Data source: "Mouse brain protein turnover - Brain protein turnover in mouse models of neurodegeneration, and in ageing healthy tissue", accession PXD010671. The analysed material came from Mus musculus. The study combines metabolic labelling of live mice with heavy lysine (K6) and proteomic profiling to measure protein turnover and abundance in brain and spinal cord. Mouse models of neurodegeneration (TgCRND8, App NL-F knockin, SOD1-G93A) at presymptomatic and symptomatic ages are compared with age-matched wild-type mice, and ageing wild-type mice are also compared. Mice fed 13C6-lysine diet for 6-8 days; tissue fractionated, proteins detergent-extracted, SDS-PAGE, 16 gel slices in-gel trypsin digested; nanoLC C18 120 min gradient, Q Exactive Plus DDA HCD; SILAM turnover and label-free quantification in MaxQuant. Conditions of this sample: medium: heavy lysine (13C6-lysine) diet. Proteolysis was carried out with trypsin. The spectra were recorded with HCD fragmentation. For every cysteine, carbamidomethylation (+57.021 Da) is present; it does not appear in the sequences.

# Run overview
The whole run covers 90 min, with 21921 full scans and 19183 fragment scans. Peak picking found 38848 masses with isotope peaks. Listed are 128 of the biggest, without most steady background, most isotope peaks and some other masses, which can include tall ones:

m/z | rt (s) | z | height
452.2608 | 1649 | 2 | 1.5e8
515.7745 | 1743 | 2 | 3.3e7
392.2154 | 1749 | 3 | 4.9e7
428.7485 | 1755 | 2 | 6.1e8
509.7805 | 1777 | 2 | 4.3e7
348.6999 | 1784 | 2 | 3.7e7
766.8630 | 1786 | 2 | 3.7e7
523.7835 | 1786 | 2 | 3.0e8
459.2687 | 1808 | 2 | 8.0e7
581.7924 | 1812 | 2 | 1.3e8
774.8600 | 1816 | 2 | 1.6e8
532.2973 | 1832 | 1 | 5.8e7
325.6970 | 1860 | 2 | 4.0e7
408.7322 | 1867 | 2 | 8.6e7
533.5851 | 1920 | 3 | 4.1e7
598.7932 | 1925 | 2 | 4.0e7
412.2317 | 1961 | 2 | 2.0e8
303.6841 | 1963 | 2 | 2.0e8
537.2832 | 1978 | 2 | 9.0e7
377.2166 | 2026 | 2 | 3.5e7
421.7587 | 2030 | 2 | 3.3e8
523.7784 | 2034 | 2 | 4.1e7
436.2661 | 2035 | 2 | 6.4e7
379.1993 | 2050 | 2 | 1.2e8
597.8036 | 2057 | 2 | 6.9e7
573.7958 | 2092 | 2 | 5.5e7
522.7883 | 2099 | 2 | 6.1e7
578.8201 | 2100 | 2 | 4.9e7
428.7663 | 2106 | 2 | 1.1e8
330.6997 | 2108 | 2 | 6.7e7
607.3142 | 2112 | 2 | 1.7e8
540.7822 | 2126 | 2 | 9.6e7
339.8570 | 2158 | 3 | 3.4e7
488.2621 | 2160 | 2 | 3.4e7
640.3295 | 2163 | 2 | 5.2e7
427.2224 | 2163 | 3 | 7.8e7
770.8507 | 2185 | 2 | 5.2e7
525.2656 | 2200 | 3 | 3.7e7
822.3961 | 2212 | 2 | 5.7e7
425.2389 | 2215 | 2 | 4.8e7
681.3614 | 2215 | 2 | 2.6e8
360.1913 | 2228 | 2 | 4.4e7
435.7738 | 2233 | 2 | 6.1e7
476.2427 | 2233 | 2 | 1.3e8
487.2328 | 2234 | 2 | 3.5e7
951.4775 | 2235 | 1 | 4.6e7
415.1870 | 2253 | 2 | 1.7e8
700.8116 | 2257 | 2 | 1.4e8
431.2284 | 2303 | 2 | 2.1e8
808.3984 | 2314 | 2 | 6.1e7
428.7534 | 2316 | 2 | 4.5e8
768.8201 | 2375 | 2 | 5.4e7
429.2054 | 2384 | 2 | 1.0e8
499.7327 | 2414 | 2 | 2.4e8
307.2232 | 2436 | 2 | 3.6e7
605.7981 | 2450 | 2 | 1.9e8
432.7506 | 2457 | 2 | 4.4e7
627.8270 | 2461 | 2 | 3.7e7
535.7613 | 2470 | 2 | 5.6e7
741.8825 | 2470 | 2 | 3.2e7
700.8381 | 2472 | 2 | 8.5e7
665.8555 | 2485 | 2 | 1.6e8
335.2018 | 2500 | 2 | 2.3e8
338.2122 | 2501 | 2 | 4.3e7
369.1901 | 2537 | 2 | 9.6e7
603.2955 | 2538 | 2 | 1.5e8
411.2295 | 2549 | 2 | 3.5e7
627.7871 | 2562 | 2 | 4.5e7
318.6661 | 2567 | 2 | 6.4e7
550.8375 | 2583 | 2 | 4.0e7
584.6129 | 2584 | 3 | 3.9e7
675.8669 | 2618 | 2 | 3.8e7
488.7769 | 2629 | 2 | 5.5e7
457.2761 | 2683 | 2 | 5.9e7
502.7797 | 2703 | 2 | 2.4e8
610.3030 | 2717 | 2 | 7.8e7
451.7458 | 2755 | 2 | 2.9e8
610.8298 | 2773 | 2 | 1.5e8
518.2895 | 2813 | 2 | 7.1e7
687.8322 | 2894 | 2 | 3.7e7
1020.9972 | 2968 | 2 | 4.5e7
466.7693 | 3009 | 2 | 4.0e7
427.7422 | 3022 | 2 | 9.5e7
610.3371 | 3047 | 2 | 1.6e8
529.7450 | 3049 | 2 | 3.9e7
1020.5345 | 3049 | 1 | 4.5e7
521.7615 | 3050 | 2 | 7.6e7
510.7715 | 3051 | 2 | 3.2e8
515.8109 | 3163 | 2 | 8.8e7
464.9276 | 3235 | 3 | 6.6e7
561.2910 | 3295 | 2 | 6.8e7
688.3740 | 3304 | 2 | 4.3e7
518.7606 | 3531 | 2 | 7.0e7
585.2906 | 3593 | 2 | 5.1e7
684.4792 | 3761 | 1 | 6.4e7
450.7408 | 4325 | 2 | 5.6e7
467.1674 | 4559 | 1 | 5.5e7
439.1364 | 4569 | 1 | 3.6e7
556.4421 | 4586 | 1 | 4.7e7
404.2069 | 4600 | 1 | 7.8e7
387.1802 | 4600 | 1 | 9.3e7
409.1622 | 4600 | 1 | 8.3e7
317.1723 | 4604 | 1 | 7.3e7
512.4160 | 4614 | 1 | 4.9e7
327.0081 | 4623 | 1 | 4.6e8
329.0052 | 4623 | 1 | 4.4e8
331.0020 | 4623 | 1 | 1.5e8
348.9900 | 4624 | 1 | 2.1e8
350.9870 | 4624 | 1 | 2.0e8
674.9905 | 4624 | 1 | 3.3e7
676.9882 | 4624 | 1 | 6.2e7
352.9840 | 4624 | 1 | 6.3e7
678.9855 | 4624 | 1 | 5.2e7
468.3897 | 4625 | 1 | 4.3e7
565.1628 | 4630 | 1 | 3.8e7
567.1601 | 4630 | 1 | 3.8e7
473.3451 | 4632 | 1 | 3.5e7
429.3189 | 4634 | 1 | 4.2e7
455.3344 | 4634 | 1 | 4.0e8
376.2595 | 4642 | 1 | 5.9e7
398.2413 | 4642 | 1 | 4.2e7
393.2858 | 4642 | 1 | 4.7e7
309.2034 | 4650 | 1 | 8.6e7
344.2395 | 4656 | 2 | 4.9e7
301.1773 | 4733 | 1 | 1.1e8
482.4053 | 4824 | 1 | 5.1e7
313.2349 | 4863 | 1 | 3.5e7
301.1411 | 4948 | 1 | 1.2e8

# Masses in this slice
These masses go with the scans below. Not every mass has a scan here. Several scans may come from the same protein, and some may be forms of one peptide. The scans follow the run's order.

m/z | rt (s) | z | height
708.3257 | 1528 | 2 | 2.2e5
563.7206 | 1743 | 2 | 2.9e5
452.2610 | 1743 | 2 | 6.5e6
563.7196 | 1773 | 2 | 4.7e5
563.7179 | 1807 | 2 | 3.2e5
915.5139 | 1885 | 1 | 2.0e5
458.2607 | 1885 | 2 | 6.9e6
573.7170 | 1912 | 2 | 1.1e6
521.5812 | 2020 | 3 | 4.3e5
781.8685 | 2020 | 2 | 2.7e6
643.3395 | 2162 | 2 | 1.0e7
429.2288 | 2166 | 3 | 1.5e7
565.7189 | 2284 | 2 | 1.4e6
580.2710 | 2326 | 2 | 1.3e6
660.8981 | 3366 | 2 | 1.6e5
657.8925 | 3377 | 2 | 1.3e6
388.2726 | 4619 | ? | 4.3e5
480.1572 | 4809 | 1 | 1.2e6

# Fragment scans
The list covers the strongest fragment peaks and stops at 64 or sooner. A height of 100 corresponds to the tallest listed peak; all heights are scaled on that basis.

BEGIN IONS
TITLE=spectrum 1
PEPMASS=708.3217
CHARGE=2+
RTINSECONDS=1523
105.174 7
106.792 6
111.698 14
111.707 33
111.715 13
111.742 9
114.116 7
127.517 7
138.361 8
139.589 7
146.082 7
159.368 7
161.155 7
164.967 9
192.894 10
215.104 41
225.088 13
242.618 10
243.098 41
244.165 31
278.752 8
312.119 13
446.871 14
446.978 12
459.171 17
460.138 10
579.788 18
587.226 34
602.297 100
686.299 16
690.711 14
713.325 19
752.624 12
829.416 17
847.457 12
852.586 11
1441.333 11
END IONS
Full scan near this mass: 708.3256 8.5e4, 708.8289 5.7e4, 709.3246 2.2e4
Plausible peptides: {"(+26)-ESSEQVQPTCPK": "90%"}
Source protein: Tetraspanin-2 (Tspan2, Q922J6)
Ions assigned:
215.104	a2
225.088	b2-H2O
243.098	b2
244.165	y2
312.119	b3-H2O
459.171	b4
587.226	b5
602.297	y5
686.299	b6
713.325	y6-NH3
829.416	y7

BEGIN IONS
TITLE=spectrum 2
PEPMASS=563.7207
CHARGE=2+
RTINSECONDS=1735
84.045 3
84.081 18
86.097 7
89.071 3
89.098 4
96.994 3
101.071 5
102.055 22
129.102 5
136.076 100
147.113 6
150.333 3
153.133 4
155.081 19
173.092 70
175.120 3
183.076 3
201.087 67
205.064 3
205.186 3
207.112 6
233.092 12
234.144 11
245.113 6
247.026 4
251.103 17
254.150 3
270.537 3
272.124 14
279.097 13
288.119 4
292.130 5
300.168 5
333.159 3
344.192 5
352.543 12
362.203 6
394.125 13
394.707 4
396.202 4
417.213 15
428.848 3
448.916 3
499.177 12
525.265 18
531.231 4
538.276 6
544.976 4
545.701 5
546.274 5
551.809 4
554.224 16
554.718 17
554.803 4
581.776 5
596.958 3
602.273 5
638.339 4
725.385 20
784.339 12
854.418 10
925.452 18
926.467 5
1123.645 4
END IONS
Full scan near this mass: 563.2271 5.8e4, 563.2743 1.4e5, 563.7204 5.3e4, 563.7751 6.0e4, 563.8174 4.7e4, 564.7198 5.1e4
Plausible peptides: {"YDDMAACM(ox)K(+6)": "70%"}
Source protein: 14-3-3 protein zeta/delta (Ywhaz, P63101), if the peptide is right
Ions assigned:
136.076	immonium Y
153.133	y1
251.103	a2
279.097	b2
300.168	y2
394.125	b3
396.202	y3-CH4SO
531.231	y4
538.276	y5-CH4SO
554.718	p-H2O^2
602.273	y5
784.339	y7-CH4SO

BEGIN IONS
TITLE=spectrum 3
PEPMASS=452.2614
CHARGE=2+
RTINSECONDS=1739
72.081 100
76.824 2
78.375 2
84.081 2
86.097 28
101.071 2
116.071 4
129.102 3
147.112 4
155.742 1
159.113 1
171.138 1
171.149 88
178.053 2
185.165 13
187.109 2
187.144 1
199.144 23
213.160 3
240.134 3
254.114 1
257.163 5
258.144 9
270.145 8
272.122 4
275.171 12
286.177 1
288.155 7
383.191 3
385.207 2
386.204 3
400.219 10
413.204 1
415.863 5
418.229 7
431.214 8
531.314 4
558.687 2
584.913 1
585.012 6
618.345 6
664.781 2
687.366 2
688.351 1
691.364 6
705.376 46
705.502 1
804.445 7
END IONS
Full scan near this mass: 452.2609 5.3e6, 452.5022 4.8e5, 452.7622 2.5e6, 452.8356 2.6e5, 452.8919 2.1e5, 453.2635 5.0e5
Plausible peptides: {"VVSSIE(me)QK": "90%"}
Source protein: 14-3-3 protein zeta/delta (Ywhaz, P63101)
Ions assigned:
72.081	immonium V
84.081	immonium K-NH3
86.097	immonium L/I
101.071	immonium Q
129.102	y1-H2O
147.112	y1
159.113	VS-CO internal
171.149	a2
187.109	VS internal
199.144	b2
254.114	E(me)Q-H2O internal
257.163	y2-H2O
258.144	y2-NH3
270.145	SSI-H2O internal
272.122	E(me)Q internal
275.171	y2
286.177	b3
288.155	SSI internal
385.207	IE(me)Q internal
400.219	y3-H2O
418.229	y3
431.214	SSIE(me) internal
531.314	y4
618.345	y5
687.366	y6-H2O
688.351	y6-NH3
705.376	y6
804.445	y7

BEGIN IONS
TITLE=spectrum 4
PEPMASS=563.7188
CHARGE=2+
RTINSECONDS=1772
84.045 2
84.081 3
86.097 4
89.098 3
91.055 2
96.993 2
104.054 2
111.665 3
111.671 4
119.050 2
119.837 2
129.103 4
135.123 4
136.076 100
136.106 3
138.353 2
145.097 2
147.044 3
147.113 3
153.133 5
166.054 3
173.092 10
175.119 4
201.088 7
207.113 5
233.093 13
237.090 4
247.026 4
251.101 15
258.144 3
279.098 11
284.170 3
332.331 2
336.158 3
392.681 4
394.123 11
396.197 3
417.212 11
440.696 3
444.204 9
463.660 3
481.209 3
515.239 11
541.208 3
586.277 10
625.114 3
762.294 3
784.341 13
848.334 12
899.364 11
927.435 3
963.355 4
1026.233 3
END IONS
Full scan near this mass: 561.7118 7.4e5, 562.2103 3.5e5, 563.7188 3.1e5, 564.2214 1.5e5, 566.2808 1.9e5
Plausible peptides: {"YDDM(ox)AACMK(+6)": "99%"}
Source protein: 14-3-3 protein zeta/delta (Ywhaz, P63101)
Ions assigned:
104.054	immonium M
135.123	y1-H2O
136.076	immonium Y
136.106	y1-NH3
153.133	y1
251.101	a2
279.098	b2
284.170	y2
394.123	b3
444.204	y3
515.239	y4
586.277	y5
784.341	y7-CH4SO
848.334	y7
899.364	y8-CH4SO
963.355	y8

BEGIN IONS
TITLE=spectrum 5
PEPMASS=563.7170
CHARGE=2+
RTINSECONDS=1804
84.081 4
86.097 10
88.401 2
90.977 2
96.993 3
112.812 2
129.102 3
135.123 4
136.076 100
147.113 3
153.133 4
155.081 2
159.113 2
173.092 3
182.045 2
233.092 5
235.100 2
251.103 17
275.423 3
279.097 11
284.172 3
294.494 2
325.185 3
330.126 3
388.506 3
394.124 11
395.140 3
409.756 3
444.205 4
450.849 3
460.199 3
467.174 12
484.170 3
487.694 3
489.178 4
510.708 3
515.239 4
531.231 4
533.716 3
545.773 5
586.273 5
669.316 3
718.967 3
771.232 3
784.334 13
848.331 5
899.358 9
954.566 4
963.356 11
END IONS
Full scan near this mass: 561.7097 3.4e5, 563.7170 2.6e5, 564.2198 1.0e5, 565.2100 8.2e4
Same precursor as scan 4. The peaks in common include scan 4's b3, y1, y2, y3, y4, y5, y7 and y8.
Plausible peptides: {"YDDM(ox)AACMK(+6)": "99%"}
Source protein: 14-3-3 protein zeta/delta (Ywhaz, P63101)
Ions assigned:
135.123	y1-H2O
136.076	immonium Y
153.133	y1
251.103	a2
279.097	b2
284.172	y2
394.124	b3
444.205	y3
515.239	y4
586.273	y5
669.316	y6-CH4SO
784.334	y7-CH4SO
848.331	y7
963.356	y8

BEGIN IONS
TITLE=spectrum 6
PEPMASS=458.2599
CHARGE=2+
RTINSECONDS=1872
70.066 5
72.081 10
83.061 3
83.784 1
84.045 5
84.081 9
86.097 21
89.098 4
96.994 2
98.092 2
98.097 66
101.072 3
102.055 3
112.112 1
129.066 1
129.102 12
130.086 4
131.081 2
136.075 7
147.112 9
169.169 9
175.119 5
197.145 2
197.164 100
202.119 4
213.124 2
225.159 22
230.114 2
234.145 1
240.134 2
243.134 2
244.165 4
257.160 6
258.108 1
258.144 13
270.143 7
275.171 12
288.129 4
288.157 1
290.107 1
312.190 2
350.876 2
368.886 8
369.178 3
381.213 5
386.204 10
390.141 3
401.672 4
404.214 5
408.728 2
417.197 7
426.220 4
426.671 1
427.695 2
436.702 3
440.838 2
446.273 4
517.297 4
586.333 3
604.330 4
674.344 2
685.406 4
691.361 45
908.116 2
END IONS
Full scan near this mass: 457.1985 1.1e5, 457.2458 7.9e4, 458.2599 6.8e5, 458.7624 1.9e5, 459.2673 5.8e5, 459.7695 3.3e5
Plausible peptides: {"(+26)-VVSSIEQK": "85%"}
Source protein: 14-3-3 protein zeta/delta (Ywhaz, P63101)
Ions assigned:
72.081	immonium V
84.045	immonium E-H2O
84.081	immonium K-NH3
86.097	immonium L/I
98.097	a1
101.072	immonium Q
102.055	immonium E
129.102	y1-H2O
130.086	y1-NH3
147.112	y1
197.164	a2
225.159	b2
230.114	EQ-CO internal
243.134	IE internal
257.160	y2-H2O
258.108	EQ internal
258.144	y2-NH3
270.143	SSI-H2O internal
275.171	y2
288.157	SSI internal
312.190	b3
381.213	b4-H2O
386.204	y3-H2O
404.214	y3
417.197	SSIE internal
517.297	y4
604.330	y5
691.361	y6

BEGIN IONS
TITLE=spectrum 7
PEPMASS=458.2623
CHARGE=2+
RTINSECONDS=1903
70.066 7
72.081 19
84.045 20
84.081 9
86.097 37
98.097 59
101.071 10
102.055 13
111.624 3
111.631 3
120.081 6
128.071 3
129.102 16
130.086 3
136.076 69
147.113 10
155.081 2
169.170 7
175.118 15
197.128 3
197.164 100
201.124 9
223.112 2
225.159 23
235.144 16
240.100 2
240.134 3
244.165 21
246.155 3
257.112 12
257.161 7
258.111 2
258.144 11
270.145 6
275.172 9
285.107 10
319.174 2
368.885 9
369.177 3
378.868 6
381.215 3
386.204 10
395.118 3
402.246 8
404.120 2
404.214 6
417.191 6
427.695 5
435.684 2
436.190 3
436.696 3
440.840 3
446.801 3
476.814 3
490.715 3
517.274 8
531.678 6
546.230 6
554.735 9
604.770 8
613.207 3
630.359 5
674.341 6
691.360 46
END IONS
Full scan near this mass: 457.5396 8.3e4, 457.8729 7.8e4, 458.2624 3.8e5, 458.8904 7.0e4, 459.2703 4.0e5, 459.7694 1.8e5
Same precursor as scan 6. The peaks in common include that scan's b2, y1, y2, y3 and y6.
Plausible peptides: {"(+26)-VVSSIEQK": "85%"}
Source protein: 14-3-3 protein zeta/delta (Ywhaz, P63101)
Ions assigned:
72.081	immonium V
84.045	immonium E-H2O
84.081	immonium K-NH3
86.097	immonium L/I
98.097	a1
101.071	immonium Q
102.055	immonium E
129.102	y1-H2O
130.086	y1-NH3
147.113	y1
197.164	a2
201.124	SI internal
225.159	b2
240.100	EQ-H2O internal
257.161	y2-H2O
258.111	EQ internal
258.144	y2-NH3
275.172	y2
381.215	b4-H2O
386.204	y3-H2O
404.214	y3
674.341	y6-NH3
691.360	y6

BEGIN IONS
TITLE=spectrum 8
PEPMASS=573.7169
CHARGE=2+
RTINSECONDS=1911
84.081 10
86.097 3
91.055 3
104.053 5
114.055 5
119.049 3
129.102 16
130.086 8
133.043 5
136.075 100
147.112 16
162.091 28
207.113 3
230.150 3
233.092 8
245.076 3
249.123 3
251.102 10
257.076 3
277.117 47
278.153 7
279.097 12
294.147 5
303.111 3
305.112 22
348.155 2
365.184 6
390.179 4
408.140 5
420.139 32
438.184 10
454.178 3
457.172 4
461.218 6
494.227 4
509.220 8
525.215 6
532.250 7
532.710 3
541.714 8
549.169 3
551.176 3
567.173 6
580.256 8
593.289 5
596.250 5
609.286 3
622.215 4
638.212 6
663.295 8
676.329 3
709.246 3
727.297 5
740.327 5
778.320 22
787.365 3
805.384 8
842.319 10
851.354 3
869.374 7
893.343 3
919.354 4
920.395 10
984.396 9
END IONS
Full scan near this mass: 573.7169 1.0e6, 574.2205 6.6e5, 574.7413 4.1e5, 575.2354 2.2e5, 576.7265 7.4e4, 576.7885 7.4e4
Plausible peptides: {"(+26)-YDDM(ox)AACMK": "85%", "(+26)-YDDMAACM(ox)K": "5%"}
Same sequence; the site is what is uncertain.
Source protein: 14-3-3 protein zeta/delta (Ywhaz, P63101)
Ions assigned (first sequence):
84.081	immonium K-NH3
104.053	immonium M
129.102	y1-H2O
130.086	y1-NH3
133.043	immonium C(cam)
136.075	immonium Y
147.112	y1
162.091	a1
277.117	a2
278.153	y2
303.111	AAC internal
305.112	b2
420.139	b3
438.184	y3
509.220	y4
541.714	p-CH4SO^2
549.169	b4-H2O
567.173	b4
580.256	y5
638.212	b5
663.295	y6-CH4SO
709.246	b6
727.297	y6
778.320	y7-CH4SO
842.319	y7
893.343	y8-CH4SO

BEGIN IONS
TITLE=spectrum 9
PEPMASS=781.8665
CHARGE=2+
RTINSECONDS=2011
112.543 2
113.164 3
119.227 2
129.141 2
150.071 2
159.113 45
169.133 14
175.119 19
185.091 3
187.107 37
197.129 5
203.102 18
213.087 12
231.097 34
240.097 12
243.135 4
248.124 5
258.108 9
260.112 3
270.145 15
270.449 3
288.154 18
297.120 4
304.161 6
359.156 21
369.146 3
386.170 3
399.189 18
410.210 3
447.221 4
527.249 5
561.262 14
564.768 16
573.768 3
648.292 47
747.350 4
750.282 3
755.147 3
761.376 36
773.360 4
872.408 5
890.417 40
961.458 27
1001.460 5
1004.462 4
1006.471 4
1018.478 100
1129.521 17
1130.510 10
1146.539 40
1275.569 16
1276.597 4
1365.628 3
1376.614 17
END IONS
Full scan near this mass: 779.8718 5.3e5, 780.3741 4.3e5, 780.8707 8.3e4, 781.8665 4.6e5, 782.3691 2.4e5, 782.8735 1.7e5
Plausible peptides: {"SVTEQGAELSNE(me)ER": "85%"}
Source protein: 14-3-3 protein zeta/delta (Ywhaz, P63101)
Ions assigned:
159.113	a2
175.119	y1
187.107	b2
203.102	TE-CO internal
213.087	TE-H2O internal
231.097	TE internal
240.097	EQ-H2O internal
243.135	EL internal
258.108	EQ internal
270.145	b3-H2O
288.154	b3
304.161	y2
359.156	TEQ internal
399.189	b4-H2O
447.221	y3
527.249	b5-H2O
561.262	y4
564.768	y10-H2O^2
573.768	y10^2
648.292	y5
761.376	y6
773.360	p-NH3^2
872.408	y7-H2O
890.417	y7
961.458	y8
1001.460	y9-NH3
1018.478	y9
1129.521	y10-NH3
1146.539	y10
1275.569	y11
1376.614	y12

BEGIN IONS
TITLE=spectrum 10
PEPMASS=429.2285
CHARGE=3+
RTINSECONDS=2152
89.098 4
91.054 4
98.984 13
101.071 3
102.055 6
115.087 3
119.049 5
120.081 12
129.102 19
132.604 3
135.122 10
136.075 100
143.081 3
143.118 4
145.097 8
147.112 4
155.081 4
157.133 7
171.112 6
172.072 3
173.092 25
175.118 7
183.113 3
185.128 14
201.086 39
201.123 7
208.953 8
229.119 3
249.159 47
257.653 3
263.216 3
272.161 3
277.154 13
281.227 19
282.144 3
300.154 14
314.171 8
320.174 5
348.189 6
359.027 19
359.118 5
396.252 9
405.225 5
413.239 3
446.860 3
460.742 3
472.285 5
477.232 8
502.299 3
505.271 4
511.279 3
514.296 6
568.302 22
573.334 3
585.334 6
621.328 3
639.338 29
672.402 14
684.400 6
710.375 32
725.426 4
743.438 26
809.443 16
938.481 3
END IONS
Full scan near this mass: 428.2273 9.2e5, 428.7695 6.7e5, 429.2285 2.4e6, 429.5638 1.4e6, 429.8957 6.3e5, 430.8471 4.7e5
Plausible peptides: no peptide assigned

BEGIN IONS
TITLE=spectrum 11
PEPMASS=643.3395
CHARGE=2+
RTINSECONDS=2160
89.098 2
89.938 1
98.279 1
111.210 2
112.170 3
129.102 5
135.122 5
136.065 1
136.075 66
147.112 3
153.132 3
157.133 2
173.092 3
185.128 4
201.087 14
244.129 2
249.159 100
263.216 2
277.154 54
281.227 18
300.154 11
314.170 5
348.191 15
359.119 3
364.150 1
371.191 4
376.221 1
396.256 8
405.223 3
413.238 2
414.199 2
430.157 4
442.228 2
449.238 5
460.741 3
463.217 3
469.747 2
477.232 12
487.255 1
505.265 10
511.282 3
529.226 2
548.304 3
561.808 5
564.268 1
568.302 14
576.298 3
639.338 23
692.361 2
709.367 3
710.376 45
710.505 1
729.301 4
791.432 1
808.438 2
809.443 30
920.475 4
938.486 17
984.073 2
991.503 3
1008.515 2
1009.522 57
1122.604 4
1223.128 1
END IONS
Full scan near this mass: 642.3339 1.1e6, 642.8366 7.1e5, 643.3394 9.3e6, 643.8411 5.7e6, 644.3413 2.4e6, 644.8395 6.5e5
Plausible peptides: not identified

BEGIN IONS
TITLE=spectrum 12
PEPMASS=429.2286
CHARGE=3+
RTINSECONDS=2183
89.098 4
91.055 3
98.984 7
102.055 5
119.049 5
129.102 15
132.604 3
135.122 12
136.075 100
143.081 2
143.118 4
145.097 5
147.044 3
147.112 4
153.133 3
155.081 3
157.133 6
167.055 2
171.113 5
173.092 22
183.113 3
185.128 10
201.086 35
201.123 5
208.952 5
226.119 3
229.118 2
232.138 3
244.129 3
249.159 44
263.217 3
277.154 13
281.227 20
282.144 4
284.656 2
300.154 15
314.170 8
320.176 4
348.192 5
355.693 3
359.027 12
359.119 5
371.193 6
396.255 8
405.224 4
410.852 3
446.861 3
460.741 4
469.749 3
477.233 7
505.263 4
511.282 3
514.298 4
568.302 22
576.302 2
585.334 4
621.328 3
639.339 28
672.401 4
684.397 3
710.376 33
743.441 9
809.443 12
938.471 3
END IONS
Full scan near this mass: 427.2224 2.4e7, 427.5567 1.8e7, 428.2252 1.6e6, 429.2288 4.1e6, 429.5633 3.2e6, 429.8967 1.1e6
Plausible peptides: not identified

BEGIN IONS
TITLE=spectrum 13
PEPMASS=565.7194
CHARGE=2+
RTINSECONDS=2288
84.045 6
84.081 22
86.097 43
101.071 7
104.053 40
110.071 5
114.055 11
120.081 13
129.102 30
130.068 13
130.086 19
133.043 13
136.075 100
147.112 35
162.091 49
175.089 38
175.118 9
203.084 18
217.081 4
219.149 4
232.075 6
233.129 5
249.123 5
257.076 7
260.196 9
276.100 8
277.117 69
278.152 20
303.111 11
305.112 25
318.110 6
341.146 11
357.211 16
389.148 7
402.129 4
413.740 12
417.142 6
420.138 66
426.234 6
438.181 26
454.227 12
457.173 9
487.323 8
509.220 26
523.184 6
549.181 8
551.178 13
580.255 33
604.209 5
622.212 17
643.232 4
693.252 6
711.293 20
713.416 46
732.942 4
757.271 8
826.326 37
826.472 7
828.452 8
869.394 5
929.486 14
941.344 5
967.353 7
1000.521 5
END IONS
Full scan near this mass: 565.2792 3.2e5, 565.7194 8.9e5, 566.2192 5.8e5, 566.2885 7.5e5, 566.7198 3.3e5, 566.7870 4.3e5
Against scan 8, the neutral mass is about 16.00 Da lighter. The peaks in common include scan 8's b2, b3, y1, y2, y3, y4 and y5. Shifted by that mass: scan 8's b4 to 551.178, b5 to 622.212, b6 to 693.252, y6 to 711.293, y7 to 826.326.
Plausible peptides: {"(+26)-YDDMAACMK": "90%"}
Source protein: 14-3-3 protein zeta/delta (Ywhaz, P63101)
Ions assigned:
84.081	immonium K-NH3
104.053	immonium M
129.102	y1-H2O
130.086	y1-NH3
133.043	immonium C(cam)
136.075	immonium Y
147.112	y1
162.091	a1
175.089	MA-CO internal
203.084	MA internal
232.075	AC internal
277.117	a2
278.152	y2
303.111	AAC internal
305.112	b2
318.110	DMA internal
389.148	DMAA internal
402.129	b3-H2O
420.138	b3
438.181	y3
509.220	y4
523.184	a4
551.178	b4
580.255	y5
604.209	b5-H2O
622.212	b5
693.252	b6
711.293	y6
826.326	y7
941.344	y8

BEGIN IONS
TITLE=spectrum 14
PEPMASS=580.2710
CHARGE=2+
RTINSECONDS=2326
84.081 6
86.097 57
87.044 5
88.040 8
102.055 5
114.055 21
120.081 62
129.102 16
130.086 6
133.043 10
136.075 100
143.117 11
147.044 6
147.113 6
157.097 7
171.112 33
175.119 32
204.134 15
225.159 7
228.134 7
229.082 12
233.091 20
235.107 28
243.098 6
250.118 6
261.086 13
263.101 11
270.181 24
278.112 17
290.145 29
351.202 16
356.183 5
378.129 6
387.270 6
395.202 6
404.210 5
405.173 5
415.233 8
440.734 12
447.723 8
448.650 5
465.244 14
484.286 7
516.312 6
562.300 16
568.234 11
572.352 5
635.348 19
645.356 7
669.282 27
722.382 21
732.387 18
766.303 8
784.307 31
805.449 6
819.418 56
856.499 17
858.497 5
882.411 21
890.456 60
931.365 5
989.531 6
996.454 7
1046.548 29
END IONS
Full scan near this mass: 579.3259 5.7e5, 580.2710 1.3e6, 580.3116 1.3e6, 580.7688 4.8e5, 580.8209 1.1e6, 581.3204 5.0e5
Plausible peptides: {"YNCSGLNFGK": "90%"}
Source protein: Thioredoxin-related transmembrane protein 2 (Tmx2, Q9D710)
Ions assigned:
84.081	immonium K-NH3
86.097	immonium L/I
120.081	immonium F
129.102	y1-H2O
130.086	y1-NH3
133.043	immonium C(cam)
136.075	immonium Y
147.113	y1
204.134	y2
250.118	a2
261.086	b2-NH3
278.112	b2
351.202	y3
465.244	y4
635.348	y6
722.382	y7
882.411	y8
996.454	y9
Apparently also in the isolation window: IGVASSEELVR [z=2] - b2 171.112, y1 175.119, b3 270.181, y3 387.270, y4 516.312, y5 645.356, y6 732.387, y7 819.418, y8 890.456, y10 1046.548

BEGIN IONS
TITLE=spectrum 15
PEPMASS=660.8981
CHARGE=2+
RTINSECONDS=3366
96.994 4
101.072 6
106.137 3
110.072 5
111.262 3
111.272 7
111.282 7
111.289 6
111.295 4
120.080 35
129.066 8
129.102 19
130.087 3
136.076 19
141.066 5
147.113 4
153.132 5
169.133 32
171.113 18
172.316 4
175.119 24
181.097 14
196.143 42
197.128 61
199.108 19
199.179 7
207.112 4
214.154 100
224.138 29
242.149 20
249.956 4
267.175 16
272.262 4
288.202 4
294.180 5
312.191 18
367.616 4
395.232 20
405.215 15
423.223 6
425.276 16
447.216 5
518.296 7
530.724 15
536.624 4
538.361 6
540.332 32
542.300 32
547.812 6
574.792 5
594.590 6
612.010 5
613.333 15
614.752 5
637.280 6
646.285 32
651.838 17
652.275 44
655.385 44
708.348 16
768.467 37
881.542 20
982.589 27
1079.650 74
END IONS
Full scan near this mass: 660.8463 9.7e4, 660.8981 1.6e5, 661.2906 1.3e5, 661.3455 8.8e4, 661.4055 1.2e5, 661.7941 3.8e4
Plausible peptides: {"QLPTLILFQGGK(+6)": "99%"}
Source protein: Thioredoxin-related transmembrane protein 2 (Tmx2, Q9D710)
Ions assigned:
101.072	a1
120.080	immonium F
153.132	y1
171.113	PT-CO internal
181.097	PT-H2O internal
199.108	PT internal
214.154	a2
224.138	b2-H2O
242.149	b2
267.175	y3
294.180	LPT-H2O internal
312.191	LPT internal
395.232	y4
423.223	b4-NH3
425.276	LPTL internal
538.361	PTLIL internal
540.332	y10^2
542.300	y5
655.385	y6
768.467	y7
881.542	y8
982.589	y9
1079.650	y10

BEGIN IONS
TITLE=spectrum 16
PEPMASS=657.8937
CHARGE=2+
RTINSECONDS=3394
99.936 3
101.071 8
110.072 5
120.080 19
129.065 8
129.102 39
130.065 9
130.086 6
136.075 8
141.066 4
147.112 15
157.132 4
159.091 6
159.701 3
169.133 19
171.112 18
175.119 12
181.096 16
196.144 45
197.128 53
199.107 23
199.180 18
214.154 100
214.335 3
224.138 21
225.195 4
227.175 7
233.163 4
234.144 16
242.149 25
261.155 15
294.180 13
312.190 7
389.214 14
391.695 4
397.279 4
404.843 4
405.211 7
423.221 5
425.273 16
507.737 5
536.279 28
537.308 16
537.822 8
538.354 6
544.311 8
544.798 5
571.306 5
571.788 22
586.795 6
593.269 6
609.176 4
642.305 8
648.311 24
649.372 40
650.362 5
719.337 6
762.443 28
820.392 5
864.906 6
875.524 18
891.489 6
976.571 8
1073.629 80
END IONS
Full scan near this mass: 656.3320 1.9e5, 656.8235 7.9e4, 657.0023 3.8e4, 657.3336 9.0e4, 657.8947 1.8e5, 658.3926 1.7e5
Compared with scan 15, the neutral mass is about 6.01 Da lighter. Recurring here: scan 15's b2. Moved by the same mass: scan 15's y4 to 389.214, y5 to 536.279, y6 to 649.372, y7 to 762.443, y8 to 875.524.
Plausible peptides: {"QLPTLILFQGGK": "99%"}
Source protein: Thioredoxin-related transmembrane protein 2 (Tmx2, Q9D710)
Ions assigned:
101.071	a1
120.080	immonium F
129.102	y1-H2O
130.086	y1-NH3
147.112	y1
171.112	PT-CO internal
181.096	PT-H2O internal
199.107	PT internal
199.180	LI-CO internal
214.154	a2
224.138	b2-H2O
227.175	LI internal
242.149	b2
261.155	y3
294.180	LPT-H2O internal
312.190	LPT internal
389.214	y4
423.221	b4-NH3
425.273	LPTL internal
536.279	y5
537.308	y10^2
538.354	PTLIL internal
649.372	y6
762.443	y7
875.524	y8
976.571	y9
1073.629	y10

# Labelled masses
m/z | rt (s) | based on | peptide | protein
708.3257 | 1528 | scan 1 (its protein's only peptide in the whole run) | (+26)-ESSEQVQPTCPK | Tspan2 (rests on one peptide)
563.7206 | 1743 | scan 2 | YDDMAACM(ox)K(+6) (uncertain) | Ywhaz, if the peptide is right
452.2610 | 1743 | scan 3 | VVSSIE(me)QK | Ywhaz
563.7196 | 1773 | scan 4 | YDDM(ox)AACMK(+6) | Ywhaz
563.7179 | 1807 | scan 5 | YDDM(ox)AACMK(+6) | Ywhaz
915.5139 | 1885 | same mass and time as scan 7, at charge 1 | (+26)-VVSSIEQK | Ywhaz
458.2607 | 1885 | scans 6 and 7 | (+26)-VVSSIEQK | Ywhaz
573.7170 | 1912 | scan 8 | (+26)-YDDM(ox)AACMK (site uncertain) | Ywhaz
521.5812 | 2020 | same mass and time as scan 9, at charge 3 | SVTEQGAELSNE(me)ER | Ywhaz
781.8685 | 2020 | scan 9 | SVTEQGAELSNE(me)ER | Ywhaz
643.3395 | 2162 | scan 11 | unassigned | -
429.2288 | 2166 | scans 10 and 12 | unassigned | -
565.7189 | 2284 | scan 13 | (+26)-YDDMAACMK | Ywhaz
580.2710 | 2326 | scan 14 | YNCSGLNFGK | Tmx2
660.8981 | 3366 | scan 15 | QLPTLILFQGGK(+6) | Tmx2
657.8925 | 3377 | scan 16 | QLPTLILFQGGK | Tmx2
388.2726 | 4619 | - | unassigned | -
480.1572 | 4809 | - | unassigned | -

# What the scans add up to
- Scans 3, 4, 5, 6, 7, 8, 9 and 13: 3 peptides of 14-3-3 protein zeta/delta (Ywhaz, P63101). These scans cover residues 19-41 and 61-68 of its 245 residues. Scan 2 may belong here too.
- Scans 14, 15 and 16: 2 peptides of Thioredoxin-related transmembrane protein 2 (Tmx2, Q9D710). These scans cover residues 184-193 and 216-227 of its 295 residues.